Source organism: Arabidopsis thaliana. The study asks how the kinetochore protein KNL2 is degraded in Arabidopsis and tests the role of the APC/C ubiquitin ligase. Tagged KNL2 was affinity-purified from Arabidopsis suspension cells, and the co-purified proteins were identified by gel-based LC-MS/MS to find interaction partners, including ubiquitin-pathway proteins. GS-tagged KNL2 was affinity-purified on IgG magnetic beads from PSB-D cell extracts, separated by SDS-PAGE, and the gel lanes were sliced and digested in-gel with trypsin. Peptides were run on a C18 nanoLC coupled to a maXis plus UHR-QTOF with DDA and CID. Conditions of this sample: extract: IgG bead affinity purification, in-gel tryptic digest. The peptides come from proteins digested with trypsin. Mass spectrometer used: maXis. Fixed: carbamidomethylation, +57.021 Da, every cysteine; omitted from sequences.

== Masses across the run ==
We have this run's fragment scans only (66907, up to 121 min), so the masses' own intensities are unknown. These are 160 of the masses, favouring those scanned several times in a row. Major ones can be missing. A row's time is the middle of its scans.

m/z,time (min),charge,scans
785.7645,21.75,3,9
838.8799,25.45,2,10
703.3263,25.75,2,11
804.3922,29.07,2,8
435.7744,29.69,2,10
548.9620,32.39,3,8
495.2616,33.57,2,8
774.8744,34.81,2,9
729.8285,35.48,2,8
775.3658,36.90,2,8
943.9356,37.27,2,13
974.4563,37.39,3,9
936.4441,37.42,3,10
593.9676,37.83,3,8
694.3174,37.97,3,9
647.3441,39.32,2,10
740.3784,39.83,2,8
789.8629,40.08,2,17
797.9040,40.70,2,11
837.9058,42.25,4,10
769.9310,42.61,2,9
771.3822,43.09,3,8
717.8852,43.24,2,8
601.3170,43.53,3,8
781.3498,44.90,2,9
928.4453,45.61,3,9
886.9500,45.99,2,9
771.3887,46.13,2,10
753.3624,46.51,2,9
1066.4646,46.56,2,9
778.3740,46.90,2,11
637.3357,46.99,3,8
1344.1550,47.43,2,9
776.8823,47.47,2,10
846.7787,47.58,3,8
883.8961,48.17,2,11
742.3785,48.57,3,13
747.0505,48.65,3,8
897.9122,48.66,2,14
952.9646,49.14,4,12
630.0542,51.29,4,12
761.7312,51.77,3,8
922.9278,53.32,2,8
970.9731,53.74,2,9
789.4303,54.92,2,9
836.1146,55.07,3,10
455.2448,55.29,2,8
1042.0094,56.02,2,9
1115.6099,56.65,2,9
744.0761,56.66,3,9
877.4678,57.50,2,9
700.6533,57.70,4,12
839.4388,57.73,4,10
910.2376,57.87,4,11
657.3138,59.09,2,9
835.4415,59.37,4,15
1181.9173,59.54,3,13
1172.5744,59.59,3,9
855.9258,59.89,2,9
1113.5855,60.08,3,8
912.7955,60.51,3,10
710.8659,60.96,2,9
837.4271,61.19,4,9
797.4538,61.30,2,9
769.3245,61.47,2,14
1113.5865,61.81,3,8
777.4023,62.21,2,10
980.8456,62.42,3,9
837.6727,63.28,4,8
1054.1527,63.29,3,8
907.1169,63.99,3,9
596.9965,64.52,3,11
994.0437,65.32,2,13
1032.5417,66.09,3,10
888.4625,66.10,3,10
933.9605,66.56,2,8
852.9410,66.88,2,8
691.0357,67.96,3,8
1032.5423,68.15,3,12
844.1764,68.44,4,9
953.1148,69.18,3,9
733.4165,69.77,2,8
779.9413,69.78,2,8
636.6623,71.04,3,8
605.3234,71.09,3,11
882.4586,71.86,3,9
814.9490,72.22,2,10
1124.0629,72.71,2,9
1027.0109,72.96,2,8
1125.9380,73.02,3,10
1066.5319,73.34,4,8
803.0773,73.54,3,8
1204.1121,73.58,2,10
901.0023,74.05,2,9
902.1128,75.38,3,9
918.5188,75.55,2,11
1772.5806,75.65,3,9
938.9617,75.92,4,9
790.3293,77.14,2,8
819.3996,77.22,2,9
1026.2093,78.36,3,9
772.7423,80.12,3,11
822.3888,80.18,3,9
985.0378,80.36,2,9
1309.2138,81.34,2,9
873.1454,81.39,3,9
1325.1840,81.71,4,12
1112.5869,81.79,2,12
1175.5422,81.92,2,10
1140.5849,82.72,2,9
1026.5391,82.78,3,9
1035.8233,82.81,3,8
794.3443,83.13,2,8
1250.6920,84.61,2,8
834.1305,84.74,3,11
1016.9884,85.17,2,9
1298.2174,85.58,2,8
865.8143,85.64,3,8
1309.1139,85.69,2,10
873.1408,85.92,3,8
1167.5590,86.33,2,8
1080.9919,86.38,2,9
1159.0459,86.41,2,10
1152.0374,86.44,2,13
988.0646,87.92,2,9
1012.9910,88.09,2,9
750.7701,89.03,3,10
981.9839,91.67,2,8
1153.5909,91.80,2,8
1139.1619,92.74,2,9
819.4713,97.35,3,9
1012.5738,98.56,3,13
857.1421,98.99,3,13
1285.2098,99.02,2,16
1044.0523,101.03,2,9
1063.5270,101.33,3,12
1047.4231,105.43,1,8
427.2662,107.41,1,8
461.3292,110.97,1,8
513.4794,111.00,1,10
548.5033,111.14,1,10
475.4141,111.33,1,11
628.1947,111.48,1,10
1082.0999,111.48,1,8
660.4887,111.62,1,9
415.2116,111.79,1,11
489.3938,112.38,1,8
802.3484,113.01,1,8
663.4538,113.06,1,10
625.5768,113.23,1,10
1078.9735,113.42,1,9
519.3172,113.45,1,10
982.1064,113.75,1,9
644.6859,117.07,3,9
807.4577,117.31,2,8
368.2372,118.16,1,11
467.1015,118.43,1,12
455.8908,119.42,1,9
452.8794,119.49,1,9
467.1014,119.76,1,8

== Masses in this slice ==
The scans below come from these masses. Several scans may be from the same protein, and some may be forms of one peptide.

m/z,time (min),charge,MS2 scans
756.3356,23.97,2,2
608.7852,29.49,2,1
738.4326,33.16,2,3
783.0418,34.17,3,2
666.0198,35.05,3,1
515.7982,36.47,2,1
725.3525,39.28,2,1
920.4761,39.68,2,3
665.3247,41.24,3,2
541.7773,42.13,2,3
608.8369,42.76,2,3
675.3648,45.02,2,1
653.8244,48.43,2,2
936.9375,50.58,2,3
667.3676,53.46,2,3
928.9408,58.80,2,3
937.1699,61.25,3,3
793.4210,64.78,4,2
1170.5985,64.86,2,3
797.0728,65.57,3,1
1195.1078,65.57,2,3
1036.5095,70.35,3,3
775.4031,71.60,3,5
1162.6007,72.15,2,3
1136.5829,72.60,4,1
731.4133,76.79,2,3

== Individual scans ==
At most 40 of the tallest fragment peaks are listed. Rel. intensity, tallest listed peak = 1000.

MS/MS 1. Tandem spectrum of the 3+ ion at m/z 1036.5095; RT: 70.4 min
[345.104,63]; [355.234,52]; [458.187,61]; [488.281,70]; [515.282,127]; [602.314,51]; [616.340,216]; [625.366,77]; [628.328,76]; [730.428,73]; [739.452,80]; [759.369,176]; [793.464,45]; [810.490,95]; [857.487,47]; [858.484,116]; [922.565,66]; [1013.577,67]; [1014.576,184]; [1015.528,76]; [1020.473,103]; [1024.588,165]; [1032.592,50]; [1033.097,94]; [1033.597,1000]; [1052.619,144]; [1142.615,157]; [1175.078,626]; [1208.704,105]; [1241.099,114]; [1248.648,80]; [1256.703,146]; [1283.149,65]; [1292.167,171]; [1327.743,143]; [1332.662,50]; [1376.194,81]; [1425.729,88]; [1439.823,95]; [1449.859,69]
Leading candidate: EGAVSALMPVLPYVPVAPDAGDRFDYDSR
Reliability: toss-up, 60%
Assignments:
628.33  b7
759.37  b8
1020.47  y18++
1175.08  y21++
1332.66  y24++
1376.19  y25++
1425.73  y26++

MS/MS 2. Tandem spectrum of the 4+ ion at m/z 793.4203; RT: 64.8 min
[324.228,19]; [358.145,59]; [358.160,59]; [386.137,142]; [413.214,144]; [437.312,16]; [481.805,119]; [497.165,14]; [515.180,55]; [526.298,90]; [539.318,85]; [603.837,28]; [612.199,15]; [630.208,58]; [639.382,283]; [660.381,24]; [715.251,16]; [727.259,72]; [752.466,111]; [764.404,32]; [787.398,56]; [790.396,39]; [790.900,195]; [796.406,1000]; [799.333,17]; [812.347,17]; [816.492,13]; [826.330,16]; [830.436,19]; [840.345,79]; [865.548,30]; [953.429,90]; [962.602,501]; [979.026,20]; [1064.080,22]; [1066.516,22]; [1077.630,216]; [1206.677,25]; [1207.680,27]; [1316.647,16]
Leading candidate: DVIATGGIDTTAVLFDRPSGQILSTLTGHSK
Reliability: toss-up, 60%
Assignments:
830.44  y8
979.03  y18++
1064.08  y20++

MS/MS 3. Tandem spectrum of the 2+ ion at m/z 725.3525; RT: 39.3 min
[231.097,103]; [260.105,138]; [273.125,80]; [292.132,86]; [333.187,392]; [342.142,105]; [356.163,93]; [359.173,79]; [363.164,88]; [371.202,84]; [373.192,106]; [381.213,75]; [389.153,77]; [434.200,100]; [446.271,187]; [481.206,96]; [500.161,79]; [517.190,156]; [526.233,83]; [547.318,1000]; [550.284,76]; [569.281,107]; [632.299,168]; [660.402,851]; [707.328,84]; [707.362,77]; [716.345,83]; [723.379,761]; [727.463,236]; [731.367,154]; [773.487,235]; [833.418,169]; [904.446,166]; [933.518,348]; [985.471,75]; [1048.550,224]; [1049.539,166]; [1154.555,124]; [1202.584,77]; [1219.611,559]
Leading candidate: TEGNDCLITISAR
Reliability: near certain, 99%
Assignments:
231.10  b2
333.19  y3
446.27  y4
500.16  b5-NH3
517.19  b5
547.32  y5
660.40  y6
716.35  precursor-H2O++
773.49  y7
933.52  y8
1048.55  y9
1202.58  y11-NH3
1219.61  y11

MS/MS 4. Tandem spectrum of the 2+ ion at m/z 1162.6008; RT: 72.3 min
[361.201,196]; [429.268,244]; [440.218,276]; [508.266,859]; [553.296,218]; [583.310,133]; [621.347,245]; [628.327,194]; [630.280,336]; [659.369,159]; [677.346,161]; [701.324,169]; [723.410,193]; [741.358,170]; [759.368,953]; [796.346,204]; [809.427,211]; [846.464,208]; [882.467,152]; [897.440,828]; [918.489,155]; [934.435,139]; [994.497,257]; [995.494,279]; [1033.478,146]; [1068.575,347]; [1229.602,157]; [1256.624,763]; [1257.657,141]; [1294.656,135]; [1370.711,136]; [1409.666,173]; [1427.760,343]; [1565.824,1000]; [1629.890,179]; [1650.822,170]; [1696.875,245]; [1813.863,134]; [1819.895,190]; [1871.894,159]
Leading candidate: EGAVSALMPVLPYVPVAPDAGDR
Reliability: very likely, 90%
Assignments:
628.33  b7
630.28  y6
701.32  y7
741.36  b8-H2O
759.37  b8
897.44  y9
1068.58  b11
1256.62  y12
1427.76  b14
1565.82  y15
1696.88  y16

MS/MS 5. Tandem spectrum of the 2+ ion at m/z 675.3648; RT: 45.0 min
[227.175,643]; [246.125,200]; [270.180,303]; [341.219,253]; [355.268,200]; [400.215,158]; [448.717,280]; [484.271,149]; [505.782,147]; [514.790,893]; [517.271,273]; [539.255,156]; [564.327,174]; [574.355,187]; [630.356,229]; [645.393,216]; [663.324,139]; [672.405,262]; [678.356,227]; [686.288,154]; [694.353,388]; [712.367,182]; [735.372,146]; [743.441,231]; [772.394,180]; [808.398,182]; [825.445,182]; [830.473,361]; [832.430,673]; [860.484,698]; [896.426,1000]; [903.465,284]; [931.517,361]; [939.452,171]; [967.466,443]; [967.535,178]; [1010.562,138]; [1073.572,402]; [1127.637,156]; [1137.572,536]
Leading candidate: LVGLAPLM(+15.99)GSYGR
Reliability: near certain, 99%
Assignments:
270.18  b3
341.22  internal-VGLA
448.72  y8++
539.26  y5
686.29  y6
735.37  y7-CH4SO
832.43  y8-CH4SO
896.43  y8
903.47  y9-CH4SO
967.47  y9
1073.57  y11-CH4SO
1137.57  y11

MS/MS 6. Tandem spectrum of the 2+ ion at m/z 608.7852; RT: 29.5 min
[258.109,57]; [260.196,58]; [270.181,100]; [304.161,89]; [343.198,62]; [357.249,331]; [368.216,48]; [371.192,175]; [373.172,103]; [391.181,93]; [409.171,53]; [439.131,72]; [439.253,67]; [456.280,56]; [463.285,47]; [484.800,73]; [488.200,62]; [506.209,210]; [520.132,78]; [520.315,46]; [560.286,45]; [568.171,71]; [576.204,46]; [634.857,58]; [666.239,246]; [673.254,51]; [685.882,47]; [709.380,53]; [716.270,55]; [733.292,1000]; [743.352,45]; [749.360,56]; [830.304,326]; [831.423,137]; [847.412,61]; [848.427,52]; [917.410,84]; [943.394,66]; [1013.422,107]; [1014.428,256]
Leading candidate: IGEAIPGCDER
Reliability: very likely, 90%
Assignments:
258.11  internal-GEA
304.16  y2
343.20  a4
371.19  b4
716.27  y6-NH3
733.29  y6
917.41  y8

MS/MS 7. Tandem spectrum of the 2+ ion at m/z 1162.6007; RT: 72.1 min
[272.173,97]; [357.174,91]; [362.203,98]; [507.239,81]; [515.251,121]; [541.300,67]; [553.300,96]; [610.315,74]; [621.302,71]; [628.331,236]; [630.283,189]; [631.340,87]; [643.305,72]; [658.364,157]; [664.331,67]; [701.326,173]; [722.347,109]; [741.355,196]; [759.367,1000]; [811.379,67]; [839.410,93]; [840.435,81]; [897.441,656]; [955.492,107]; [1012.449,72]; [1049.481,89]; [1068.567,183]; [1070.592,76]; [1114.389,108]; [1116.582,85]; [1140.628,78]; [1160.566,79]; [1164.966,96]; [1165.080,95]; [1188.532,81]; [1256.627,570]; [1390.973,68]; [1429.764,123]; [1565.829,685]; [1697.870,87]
Same precursor as scan 4 and at about the same time. The peaks in common include that scan's b7, b8, b11, y6, y7, y9, y12 and y15.
Leading candidate: EGAVSALMPVLPYVPVAPDAGDR
Reliability: very likely, 90%
Assignments:
357.17  b4
515.25  b6
610.32  b7-H2O
628.33  b7
630.28  y6
701.33  y7
741.36  b8-H2O
759.37  b8
840.44  y16-NH3++
897.44  y9
955.49  b10
1068.57  b11
1256.63  y12
1565.83  y15

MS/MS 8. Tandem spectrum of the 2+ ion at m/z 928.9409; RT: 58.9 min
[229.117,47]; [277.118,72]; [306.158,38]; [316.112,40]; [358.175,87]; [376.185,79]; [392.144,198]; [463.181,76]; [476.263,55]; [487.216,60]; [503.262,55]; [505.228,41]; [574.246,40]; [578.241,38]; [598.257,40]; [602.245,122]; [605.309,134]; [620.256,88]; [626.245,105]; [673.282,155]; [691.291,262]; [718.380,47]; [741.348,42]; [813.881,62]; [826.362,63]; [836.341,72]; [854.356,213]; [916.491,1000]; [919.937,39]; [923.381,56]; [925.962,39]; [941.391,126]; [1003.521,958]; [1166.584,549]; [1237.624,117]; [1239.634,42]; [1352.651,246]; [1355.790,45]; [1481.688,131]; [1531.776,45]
Leading candidate: EVFEDAYSPTIEAVMR
Reliability: near certain, 99%
Assignments:
229.12  b2
277.12  internal-FE
306.16  y2
316.11  internal-EDA
358.18  b3-H2O
376.19  b3
392.14  internal-FED
463.18  internal-FEDA
476.26  y4
487.22  b4-H2O
505.23  b4
602.25  b5-H2O
605.31  y5
620.26  b5
673.28  b6-H2O
691.29  b6
741.35  y13++
826.36  a7
836.34  b7-H2O
854.36  b7
916.49  y8
919.94  precursor-H2O++
923.38  b8-H2O
941.39  b8
1003.52  y9
1166.58  y10
1237.62  y11
1352.65  y12
1481.69  y13

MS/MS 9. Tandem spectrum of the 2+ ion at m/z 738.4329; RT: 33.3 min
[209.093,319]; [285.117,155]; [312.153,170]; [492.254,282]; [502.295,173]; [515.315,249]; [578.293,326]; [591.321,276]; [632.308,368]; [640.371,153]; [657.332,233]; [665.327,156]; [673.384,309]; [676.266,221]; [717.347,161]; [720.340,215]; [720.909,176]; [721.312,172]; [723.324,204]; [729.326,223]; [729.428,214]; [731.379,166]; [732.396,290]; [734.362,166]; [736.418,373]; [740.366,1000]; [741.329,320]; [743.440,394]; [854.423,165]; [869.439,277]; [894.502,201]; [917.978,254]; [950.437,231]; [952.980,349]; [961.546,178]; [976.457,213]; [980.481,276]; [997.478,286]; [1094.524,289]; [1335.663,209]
Leading candidate: none found

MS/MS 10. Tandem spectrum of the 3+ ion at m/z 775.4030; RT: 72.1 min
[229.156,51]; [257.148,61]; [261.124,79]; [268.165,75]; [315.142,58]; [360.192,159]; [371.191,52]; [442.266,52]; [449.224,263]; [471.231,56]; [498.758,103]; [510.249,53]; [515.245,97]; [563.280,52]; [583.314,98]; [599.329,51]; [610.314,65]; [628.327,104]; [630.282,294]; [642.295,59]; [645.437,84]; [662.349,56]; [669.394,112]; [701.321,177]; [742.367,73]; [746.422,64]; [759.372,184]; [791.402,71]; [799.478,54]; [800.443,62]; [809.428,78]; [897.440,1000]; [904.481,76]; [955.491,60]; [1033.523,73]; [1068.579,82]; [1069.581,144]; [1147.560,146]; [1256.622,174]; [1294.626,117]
Same neutral mass as scan 4, in a different charge state and at about the same time. The peaks in common include that scan's b7, b8, b11, y6, y7, y9 and y12.
Leading candidate: EGAVSALMPVLPYVPVAPDAGDR
Reliability: very likely, 90%
Assignments:
261.12  internal-PY
268.17  internal-PVA
360.19  internal-PYV
449.22  y9++
498.76  y10++
515.25  b6
610.31  b7-H2O
628.33  b7
630.28  y6
669.39  internal-PVLPYV
701.32  y7
759.37  b8
897.44  y9
955.49  b10
1068.58  b11
1256.62  y12

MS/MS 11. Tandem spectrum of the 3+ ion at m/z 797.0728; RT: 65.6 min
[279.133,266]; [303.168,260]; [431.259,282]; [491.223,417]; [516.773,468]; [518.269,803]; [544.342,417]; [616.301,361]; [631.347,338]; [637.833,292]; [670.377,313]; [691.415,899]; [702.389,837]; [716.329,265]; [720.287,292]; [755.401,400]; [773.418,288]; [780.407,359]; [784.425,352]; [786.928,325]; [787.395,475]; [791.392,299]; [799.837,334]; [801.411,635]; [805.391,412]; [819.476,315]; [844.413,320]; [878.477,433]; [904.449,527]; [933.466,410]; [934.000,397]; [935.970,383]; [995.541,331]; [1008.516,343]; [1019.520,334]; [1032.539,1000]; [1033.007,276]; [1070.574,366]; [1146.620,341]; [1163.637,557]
Leading candidate: LGISAEVITELTDCNAALSQQR
Reliability: toss-up, 60%
Assignments:
518.27  y4
631.35  y5
670.38  b7
702.39  y6
773.42  y7
791.39  precursor-NH3+++
995.54  b10-H2O

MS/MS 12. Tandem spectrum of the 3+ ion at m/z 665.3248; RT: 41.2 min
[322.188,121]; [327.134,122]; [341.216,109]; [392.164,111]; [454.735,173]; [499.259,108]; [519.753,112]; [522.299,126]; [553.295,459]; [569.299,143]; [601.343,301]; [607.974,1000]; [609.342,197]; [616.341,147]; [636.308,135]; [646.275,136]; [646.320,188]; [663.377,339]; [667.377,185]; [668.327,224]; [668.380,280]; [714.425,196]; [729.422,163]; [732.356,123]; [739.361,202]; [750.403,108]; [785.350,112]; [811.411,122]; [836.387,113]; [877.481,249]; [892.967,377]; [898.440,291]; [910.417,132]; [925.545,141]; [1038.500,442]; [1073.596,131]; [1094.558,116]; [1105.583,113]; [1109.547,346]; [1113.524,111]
Leading candidate: GDDRDSLVIDRDDTVFR
Reliability: very likely, 90%
Assignments:
322.19  y2
454.74  y7++
522.30  y4
607.97  y15+++
646.32  y16+++
910.42  b16++

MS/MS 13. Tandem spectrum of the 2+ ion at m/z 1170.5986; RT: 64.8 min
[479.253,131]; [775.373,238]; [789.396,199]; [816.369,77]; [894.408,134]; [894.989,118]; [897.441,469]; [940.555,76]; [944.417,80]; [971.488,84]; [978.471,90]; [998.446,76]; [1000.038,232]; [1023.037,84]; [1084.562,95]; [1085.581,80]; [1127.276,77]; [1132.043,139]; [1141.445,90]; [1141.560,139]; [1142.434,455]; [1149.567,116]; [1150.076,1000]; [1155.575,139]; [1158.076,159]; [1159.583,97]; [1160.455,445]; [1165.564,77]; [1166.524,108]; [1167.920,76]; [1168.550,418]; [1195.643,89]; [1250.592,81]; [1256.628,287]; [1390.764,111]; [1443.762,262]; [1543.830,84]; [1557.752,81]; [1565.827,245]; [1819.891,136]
Relative to scan 10, the neutral mass is about 16.00 Da heavier. The peaks in common include scan 10's y9 and y12. Moved by the same mass: scan 10's b8 to 775.37, b10 to 971.49, b11 to 1084.56.
Leading candidate: EGAVSALM(+15.99)PVLPYVPVAPDAGDR
Reliability: toss-up, 60%
Assignments:
775.37  b8
897.44  y9
971.49  b10
1084.56  b11
1141.56  y11-H2O
1159.58  y11
1256.63  y12
1443.76  b14
1565.83  y15

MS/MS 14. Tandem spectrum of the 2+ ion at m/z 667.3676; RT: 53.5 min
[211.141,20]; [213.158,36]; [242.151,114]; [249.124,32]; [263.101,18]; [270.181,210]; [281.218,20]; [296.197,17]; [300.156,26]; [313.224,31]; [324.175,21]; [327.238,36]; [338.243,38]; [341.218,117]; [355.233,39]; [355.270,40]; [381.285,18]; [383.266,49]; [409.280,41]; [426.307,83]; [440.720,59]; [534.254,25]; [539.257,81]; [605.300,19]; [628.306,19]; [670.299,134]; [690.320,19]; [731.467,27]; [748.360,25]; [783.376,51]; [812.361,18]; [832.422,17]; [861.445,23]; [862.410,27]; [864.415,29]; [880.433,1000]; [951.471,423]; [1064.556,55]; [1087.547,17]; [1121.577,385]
Against scan 5, the neutral mass is about 15.99 Da lighter. Shared peaks include scan 5's b3 and y5. Shifted by that mass, divided by the ion's charge: scan 5's y6 to 670.30, y8 to 880.43, y8++ to 440.72, y9 to 951.47, y11 to 1121.58.
Leading candidate: LVGLAPLMGSYGR
Reliability: near certain, 99%
Assignments:
213.16  b2
242.15  internal-GLA
270.18  b3
341.22  internal-VGLA
355.27  a4
383.27  b4
440.72  y8++
539.26  y5
670.30  y6
783.38  y7
880.43  y8
951.47  y9
1064.56  y10
1121.58  y11

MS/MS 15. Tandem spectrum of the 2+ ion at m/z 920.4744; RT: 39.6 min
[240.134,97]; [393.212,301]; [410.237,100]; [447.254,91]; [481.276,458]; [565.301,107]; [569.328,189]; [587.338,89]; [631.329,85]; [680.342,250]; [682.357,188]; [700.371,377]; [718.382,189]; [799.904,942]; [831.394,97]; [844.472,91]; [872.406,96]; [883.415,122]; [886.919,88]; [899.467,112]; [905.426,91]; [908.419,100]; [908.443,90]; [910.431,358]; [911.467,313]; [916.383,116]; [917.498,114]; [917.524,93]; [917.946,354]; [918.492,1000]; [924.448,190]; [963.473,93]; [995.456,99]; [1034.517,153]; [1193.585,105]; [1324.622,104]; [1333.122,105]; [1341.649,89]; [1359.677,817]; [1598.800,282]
Leading candidate: QLPAAPEVATSN(+0.98)AALSNGK
Reliability: long shot, 30%
Next best: QLPAAPEVATSNAALSN(+0.98)GK (long shot, 30%)
These differ only in where the modification sits.
Assignments for the first candidate:
240.13  internal-PAA
393.21  b4-NH3
410.24  b4
481.28  b5
565.30  internal-PAAPEV
680.34  y14++
799.90  y17++
911.47  precursor-H2O++
963.47  y10
1034.52  y11
1359.68  y14
1598.80  y17

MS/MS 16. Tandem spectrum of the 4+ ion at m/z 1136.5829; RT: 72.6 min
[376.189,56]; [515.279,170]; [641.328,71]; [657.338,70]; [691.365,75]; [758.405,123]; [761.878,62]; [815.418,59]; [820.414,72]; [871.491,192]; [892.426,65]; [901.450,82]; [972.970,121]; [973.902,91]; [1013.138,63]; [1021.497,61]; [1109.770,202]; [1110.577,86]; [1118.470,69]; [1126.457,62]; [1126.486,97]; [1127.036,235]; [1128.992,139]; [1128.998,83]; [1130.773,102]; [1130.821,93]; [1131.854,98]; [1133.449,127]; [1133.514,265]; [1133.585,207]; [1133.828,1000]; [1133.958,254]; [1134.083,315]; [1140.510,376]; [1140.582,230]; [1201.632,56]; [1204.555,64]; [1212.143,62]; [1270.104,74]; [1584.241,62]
Leading candidate: unidentified

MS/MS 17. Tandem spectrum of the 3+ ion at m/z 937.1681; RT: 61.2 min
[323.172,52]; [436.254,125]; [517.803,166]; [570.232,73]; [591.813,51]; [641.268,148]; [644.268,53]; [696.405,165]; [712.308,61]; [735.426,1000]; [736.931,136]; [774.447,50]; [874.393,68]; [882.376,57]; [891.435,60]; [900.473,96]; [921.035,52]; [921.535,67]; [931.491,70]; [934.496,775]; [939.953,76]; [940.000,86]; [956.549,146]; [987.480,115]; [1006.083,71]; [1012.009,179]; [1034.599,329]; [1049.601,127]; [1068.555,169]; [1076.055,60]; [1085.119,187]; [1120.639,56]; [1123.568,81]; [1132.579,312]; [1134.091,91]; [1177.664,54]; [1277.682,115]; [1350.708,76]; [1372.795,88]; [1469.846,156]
Leading candidate: unassigned

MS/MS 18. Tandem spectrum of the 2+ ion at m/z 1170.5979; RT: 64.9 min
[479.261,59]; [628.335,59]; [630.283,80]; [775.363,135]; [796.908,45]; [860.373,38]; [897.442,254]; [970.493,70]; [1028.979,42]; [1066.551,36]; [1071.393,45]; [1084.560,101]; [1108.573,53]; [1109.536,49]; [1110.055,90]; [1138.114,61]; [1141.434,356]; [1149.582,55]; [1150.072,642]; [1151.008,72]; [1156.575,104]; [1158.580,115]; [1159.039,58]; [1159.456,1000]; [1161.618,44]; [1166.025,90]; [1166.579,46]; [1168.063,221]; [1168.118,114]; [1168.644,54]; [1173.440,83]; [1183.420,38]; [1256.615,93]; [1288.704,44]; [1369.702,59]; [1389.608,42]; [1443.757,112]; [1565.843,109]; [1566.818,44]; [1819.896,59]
Against scan 10, this peptide measures about 15.99 Da heavier. The peaks in common include that scan's b7, y6, y9 and y12. Shifted by that mass: that scan's b8 to 775.36, b11 to 1084.56.
Leading candidate: EGAVSALM(+15.99)PVLPYVPVAPDAGDR
Reliability: very likely, 90%
Assignments:
628.34  b7
630.28  y6
775.36  b8
897.44  y9
1066.55  b11-H2O
1084.56  b11
1256.62  y12
1369.70  y13
1443.76  b14
1565.84  y15

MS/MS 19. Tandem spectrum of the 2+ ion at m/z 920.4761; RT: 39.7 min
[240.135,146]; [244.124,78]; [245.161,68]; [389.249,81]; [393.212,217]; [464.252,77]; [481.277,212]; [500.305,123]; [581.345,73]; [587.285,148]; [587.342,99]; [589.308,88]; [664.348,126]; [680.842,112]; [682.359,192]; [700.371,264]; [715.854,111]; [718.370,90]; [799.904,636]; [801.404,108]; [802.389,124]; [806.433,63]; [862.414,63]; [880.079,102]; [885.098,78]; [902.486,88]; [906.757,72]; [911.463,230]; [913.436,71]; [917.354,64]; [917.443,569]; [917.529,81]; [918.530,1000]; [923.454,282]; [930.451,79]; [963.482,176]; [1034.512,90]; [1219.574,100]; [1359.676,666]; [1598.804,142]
Leading candidate: QLPAAPEVATSNAALSN(+0.98)GK
Reliability: toss-up, 45%
Next best: QLPAAPEVATSN(+0.98)AALSNGK (toss-up, 40%)
These differ only in where the modification sits.
Assignments for the first candidate:
240.14  internal-PAA
393.21  b4-NH3
464.25  b5-NH3
481.28  b5
715.85  y15++
799.90  y17++
806.43  b8
911.46  precursor-H2O++
963.48  y10
1034.51  y11
1359.68  y14
1598.80  y17

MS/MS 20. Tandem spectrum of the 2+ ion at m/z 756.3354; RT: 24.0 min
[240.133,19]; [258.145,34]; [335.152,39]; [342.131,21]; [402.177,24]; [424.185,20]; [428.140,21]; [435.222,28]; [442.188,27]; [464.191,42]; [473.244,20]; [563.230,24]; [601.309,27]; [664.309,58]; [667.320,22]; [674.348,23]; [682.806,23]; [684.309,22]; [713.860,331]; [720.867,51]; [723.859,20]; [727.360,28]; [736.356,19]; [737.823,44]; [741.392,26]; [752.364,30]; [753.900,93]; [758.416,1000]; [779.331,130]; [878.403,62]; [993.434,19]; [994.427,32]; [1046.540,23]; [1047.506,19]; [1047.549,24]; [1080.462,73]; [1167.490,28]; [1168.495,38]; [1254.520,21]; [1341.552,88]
Leading candidate: AVSSSSDVDTVECR
Reliability: near certain, 99%
Assignments:
240.13  b3-H2O
258.15  b3
335.15  y2
464.19  y3
664.31  y5
779.33  y6
878.40  y7
993.43  y8
1080.46  y9
1167.49  y10
1168.50  y10 M+1
1254.52  y11
1341.55  y12

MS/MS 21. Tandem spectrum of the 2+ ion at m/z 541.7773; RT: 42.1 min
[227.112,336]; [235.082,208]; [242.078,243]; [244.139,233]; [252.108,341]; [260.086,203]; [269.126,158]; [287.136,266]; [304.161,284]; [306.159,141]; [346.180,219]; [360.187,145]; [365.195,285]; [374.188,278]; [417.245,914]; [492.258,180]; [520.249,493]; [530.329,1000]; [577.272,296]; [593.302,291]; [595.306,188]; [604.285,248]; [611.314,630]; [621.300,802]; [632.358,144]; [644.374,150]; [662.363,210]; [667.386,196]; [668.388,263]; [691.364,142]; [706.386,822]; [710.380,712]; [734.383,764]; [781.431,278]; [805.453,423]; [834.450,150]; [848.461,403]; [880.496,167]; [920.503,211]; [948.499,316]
Leading candidate: DSGLVSFTTR
Reliability: very likely, 90%
Assignments:
242.08  b3-H2O
260.09  b3
306.16  y5++
360.19  y3-NH3
593.30  y5-H2O
611.31  y5
710.38  y6
805.45  y7-H2O
880.50  y8

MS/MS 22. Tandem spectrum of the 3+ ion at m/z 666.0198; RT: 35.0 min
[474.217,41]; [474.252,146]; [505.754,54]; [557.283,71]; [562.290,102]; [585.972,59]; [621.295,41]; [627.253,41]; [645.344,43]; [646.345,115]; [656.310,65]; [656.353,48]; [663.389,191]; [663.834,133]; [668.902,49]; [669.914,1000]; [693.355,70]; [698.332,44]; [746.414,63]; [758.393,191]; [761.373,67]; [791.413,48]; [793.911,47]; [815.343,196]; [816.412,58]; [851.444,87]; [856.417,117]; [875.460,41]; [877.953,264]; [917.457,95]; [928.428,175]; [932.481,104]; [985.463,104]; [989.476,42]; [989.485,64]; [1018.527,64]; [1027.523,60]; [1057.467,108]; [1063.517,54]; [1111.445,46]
Leading candidate: QLPAAPEVATSNAALSN(+0.98)GKR
Reliability: very likely, 85%
Assignments:
562.29  y5
645.34  y13++
746.41  y7
758.39  y15++
793.91  y16++
877.95  y18++
1018.53  y10

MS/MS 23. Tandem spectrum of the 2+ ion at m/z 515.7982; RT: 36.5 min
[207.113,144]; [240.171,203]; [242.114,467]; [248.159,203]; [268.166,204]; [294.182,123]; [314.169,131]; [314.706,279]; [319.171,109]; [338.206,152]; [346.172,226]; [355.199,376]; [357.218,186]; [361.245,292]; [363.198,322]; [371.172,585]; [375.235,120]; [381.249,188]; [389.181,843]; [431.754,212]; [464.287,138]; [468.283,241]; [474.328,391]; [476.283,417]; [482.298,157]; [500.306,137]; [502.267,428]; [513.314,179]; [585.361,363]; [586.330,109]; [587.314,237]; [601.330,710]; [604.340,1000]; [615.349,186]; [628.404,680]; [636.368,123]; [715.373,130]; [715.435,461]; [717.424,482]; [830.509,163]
Leading candidate: EALIQITSR
Reliability: near certain, 99%
Assignments:
314.17  b3
346.17  y3-NH3
363.20  y3
476.28  y4
586.33  y5-H2O
587.31  y5-NH3
604.34  y5
717.42  y6
830.51  y7

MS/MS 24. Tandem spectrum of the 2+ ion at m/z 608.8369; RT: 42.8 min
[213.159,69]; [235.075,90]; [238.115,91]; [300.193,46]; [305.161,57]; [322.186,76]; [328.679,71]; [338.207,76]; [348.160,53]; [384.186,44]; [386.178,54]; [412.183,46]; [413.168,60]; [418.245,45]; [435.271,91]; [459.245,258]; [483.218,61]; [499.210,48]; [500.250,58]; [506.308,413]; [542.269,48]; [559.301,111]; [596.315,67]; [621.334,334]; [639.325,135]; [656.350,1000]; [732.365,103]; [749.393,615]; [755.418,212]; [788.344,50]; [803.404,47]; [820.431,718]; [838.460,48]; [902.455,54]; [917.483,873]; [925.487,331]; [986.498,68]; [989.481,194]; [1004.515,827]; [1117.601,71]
Leading candidate: VLSPAQDALFR
Reliability: near certain, 99%
Assignments:
213.16  b2
300.19  b3
305.16  y2-NH3
322.19  y2
384.19  internal-SPAQ
412.18  internal-PAQD
418.25  y3-NH3
435.27  y3
459.25  y8++
483.22  internal-PAQDA
506.31  y4
559.30  y10++
621.33  y5
732.37  y6-NH3
749.39  y6
803.40  y7-NH3
820.43  y7
917.48  y8
986.50  y9-H2O
1004.52  y9
1117.60  y10
Looks chimeric with: ILSM(+15.99)VPPWTR, 2+, precursor 608.33. Ions: y5 656.35, y6 755.42, y7 902.46, y8 989.48

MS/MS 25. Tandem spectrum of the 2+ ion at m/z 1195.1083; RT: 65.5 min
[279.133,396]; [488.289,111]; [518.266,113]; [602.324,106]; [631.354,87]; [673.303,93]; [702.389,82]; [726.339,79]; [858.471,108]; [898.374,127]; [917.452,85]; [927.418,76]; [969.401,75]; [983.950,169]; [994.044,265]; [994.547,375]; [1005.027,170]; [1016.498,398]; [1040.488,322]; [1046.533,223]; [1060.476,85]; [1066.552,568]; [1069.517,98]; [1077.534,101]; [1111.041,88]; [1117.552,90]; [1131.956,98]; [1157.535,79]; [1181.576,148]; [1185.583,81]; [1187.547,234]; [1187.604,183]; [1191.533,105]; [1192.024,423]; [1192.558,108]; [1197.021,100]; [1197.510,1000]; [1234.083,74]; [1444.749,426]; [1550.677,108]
Leading candidate: LGISAEVITELTDCNAALSQQR
Reliability: toss-up, 60%
Assignments:
518.27  y4
631.35  y5
702.39  y6

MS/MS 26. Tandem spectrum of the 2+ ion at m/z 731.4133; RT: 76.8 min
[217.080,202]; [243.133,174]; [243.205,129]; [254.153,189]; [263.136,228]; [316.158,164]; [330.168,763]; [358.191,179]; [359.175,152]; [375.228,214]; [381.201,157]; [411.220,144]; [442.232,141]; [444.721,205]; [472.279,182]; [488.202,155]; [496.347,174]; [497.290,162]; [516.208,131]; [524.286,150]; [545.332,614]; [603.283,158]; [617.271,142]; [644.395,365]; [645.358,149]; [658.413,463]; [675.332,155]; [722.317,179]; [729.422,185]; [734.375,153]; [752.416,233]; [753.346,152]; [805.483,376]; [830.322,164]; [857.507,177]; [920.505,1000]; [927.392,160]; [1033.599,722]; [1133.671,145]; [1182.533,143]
Leading candidate: SELVLDFLGLVEK
Reliability: near certain, 99%
Assignments:
217.08  b2
243.13  internal-EL
330.17  b3
358.19  y3-NH3
375.23  y3
411.22  b4-H2O
545.33  y5
658.41  y6
805.48  y7
920.51  y8
1033.60  y9

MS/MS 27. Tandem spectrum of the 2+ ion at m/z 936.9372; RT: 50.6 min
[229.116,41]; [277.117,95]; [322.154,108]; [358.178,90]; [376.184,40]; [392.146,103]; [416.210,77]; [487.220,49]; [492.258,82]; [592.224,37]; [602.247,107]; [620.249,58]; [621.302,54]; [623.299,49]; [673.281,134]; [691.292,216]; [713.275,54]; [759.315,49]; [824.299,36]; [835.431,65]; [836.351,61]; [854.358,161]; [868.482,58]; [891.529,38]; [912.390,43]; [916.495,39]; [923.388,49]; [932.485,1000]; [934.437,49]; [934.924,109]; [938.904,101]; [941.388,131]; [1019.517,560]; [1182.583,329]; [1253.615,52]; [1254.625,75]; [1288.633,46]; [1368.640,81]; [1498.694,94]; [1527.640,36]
Against scan 8, the neutral mass is about 15.99 Da heavier. Shared peaks include that scan's b2, b3, b5, b6, b7 and b8. Moved by the same mass: that scan's y2 to 322.15, y4 to 492.26, y5 to 621.30, y8 to 932.49, y9 to 1019.52.
Leading candidate: EVFEDAYSPTIEAVM(+15.99)R
Reliability: near certain, 99%
Assignments:
229.12  b2
277.12  internal-FE
322.15  y2
358.18  b3-H2O
376.18  b3
392.15  internal-FED
487.22  b4-H2O
492.26  y4
602.25  b5-H2O
620.25  b5
621.30  y5
673.28  b6-H2O
691.29  b6
835.43  y7
836.35  b7-H2O
854.36  b7
868.48  y8-CH4SO
923.39  b8-H2O
932.49  y8
941.39  b8
1019.52  y9
1182.58  y10
1253.62  y11
1254.63  y11 M+1
1368.64  y12

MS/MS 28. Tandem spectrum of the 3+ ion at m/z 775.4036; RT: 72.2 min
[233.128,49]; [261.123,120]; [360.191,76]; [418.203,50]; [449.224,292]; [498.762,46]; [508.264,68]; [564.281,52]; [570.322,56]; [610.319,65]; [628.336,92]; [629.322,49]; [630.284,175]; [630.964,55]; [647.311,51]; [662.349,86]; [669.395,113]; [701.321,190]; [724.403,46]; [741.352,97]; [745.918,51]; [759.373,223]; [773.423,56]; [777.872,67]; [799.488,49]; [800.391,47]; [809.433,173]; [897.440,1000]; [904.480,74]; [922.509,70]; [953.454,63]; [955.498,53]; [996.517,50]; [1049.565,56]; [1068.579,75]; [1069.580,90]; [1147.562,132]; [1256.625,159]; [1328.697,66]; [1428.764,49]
Same precursor as scan 10 and at about the same time. The peaks in common include that scan's b10, b11, y6, y7, y9, y9++, y10++ and y12.
Leading candidate: EGAVSALMPVLPYVPVAPDAGDR
Reliability: near certain, 99%
Assignments:
233.13  internal-PY-CO
261.12  internal-PY
360.19  internal-PYV
418.20  y4
449.22  y9++
498.76  y10++
610.32  b7-H2O
628.34  b7
630.28  y6
669.40  internal-PVLPYV
701.32  y7
741.35  b8-H2O
759.37  b8
800.39  y8
897.44  y9
955.50  b10
996.52  y10
1068.58  b11
1069.58  y21++
1256.63  y12
1328.70  b13

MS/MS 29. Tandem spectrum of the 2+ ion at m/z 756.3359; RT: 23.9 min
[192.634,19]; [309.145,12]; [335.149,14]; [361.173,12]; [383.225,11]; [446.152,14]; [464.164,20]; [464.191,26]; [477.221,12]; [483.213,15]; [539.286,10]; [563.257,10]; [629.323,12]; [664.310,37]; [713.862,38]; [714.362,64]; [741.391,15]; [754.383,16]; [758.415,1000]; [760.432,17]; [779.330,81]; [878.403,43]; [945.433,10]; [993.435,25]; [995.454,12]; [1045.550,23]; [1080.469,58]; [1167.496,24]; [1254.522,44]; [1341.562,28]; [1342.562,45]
Same precursor as scan 20 and at about the same time. The peaks in common include that scan's y5, y6, y7, y8, y9, y10, y11 and y12.
Leading candidate: AVSSSSDVDTVECR
Reliability: near certain, 99%
Assignments:
335.15  y2
361.17  internal-VSSS
464.19  y3
563.26  y4
664.31  y5
779.33  y6
878.40  y7
993.44  y8
1080.47  y9
1167.50  y10
1254.52  y11
1341.56  y12
1342.56  y12 M+1

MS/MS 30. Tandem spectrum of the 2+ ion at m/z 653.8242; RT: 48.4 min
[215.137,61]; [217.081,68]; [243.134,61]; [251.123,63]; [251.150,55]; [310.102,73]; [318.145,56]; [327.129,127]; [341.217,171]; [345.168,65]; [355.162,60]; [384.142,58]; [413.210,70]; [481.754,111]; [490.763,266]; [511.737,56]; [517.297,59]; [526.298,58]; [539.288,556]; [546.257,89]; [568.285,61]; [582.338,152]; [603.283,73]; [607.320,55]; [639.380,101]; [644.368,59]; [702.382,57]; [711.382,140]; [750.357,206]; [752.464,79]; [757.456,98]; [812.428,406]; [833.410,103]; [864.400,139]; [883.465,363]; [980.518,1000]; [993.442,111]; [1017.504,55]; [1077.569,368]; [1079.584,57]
Leading candidate: NDPPATEFFIR
Reliability: near certain, 99%
Assignments:
310.10  b3-NH3
327.13  b3
481.75  y8-H2O++
490.76  y8++
539.29  y9++
546.26  internal-PATEF
582.34  y4
711.38  y5
812.43  y6
883.47  y7
980.52  y8
1077.57  y9

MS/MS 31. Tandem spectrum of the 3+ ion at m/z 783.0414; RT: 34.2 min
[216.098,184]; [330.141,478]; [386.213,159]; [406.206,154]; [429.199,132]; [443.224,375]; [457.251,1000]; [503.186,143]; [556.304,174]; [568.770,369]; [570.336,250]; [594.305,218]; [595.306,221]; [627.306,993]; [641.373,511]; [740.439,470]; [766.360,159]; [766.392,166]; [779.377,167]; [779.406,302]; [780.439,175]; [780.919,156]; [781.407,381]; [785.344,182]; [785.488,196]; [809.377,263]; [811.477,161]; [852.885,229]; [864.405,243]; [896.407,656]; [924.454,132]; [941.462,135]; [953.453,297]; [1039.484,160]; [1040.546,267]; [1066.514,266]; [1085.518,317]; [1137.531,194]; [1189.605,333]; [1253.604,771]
Leading candidate: SQNLLSSSGGYPAGSLM(+15.99)SHAGGPR
Reliability: near certain, 99%
Assignments:
216.10  b2
330.14  b3
386.21  y4
443.22  b4
457.25  y5
556.30  b5
594.31  y6
595.31  y13-CH4SO++
627.31  y13++
809.38  y17++
852.89  y18++
864.41  y19-CH4SO++
896.41  y19++
941.46  y9
1066.51  y22++
1085.52  y11
1189.61  y13-CH4SO
1253.60  y13
Looks chimeric with: GGSTGYDNAVALPAGGR, 2+, precursor 781.88. Ions: y6 570.34, y7 641.37, y8 740.44, y9 811.48, y11 1040.55

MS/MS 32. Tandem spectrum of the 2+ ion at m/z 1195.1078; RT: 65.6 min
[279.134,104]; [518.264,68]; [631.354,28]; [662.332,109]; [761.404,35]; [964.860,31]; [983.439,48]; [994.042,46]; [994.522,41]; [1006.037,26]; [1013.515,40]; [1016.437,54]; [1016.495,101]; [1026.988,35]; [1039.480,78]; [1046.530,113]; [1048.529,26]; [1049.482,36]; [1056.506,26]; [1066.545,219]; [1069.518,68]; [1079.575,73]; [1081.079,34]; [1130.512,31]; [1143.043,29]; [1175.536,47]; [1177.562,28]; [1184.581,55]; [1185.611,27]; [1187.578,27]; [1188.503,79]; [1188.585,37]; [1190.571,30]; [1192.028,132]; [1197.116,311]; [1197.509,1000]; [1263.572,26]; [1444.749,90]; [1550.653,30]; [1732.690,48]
Leading candidate: LGISAEVITELTDCNAALSQQR
Reliability: toss-up, 60%
Assignments:
518.26  y4
631.35  y5
1263.57  y11

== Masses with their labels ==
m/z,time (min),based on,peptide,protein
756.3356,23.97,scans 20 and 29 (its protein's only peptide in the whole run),AVSSSSDVDTVECR,UFD1 like protein (O23395) (rests on one peptide)
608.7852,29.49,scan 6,IGEAIPGCDER,Uncharacterized protein F8M21_160 (Q9LXF5)
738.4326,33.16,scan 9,unlabelled,-
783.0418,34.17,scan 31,SQNLLSSSGGYPAGSLM(+15.99)SHAGGPR,Uncharacterized protein F8M21_160 (Q9LXF5)
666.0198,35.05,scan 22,QLPAAPEVATSNAALSN(+0.98)GKR,PRP19A
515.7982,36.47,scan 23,EALIQITSR,Uncharacterized protein F8M21_160 (Q9LXF5)
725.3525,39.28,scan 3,TEGNDCLITISAR,Uncharacterized protein F8M21_160 (Q9LXF5)
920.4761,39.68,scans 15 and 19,QLPAAPEVATSNAALSN(+0.98)GK (site uncertain),PRP19A
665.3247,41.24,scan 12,GDDRDSLVIDRDDTVFR,Uncharacterized protein F8M21_160 (Q9LXF5)
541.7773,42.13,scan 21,DSGLVSFTTR,Uncharacterized protein F8M21_160 (Q9LXF5)
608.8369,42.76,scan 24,VLSPAQDALFR,Uncharacterized protein F8M21_160 (Q9LXF5)
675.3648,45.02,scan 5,LVGLAPLM(+15.99)GSYGR,Uncharacterized protein F8M21_160 (Q9LXF5)
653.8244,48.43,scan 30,NDPPATEFFIR,Uncharacterized protein F8M21_160 (Q9LXF5)
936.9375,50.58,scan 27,EVFEDAYSPTIEAVM(+15.99)R,Uncharacterized protein F8M21_160 (Q9LXF5)
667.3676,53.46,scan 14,LVGLAPLMGSYGR,Uncharacterized protein F8M21_160 (Q9LXF5)
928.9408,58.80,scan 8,EVFEDAYSPTIEAVMR,Uncharacterized protein F8M21_160 (Q9LXF5)
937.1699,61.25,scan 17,unlabelled,-
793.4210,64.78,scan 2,DVIATGGIDTTAVLFDRPSGQILSTLTGHSK (uncertain),"PRP19A, if the peptide is right"
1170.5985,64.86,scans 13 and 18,EGAVSALM(+15.99)PVLPYVPVAPDAGDR,Uncharacterized protein F8M21_160 (Q9LXF5)
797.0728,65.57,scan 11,LGISAEVITELTDCNAALSQQR (uncertain),"PRP19A, if the peptide is right"
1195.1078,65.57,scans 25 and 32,LGISAEVITELTDCNAALSQQR (uncertain),"PRP19A, if the peptide is right"
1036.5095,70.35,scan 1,EGAVSALMPVLPYVPVAPDAGDRFDYDSR (uncertain),"Uncharacterized protein F8M21_160 (Q9LXF5), if the peptide is right"
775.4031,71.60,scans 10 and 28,EGAVSALMPVLPYVPVAPDAGDR,Uncharacterized protein F8M21_160 (Q9LXF5)
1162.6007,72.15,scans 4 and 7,EGAVSALMPVLPYVPVAPDAGDR,Uncharacterized protein F8M21_160 (Q9LXF5)
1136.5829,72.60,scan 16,unlabelled,-
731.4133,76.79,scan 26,SELVLDFLGLVEK,RPN2

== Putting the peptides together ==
- Scans 3, 4, 5, 6, 7, 8, 10, 12, 14, 18, 21, 23, 24, 27, 28, 30 and 31: 11 peptides of Uncharacterized protein F8M21_160 (F8M21_160, Q9LXF5). These scans cover residues 37-53, 85-95, 115-125, 226-262, 277-287, 324-352, 364-373, 468-476 and 485-507 of its 568 residues. Scans 1 and 13 may belong here too.
- Scans 19 and 22: 2 peptides of Pre-mRNA-processing factor 19 homolog 1 (PRP19A, Q94BR4). These scans cover residues 135-154 of its 523 residues. Scans 2, 11, 15, 25 and 32 may belong here too.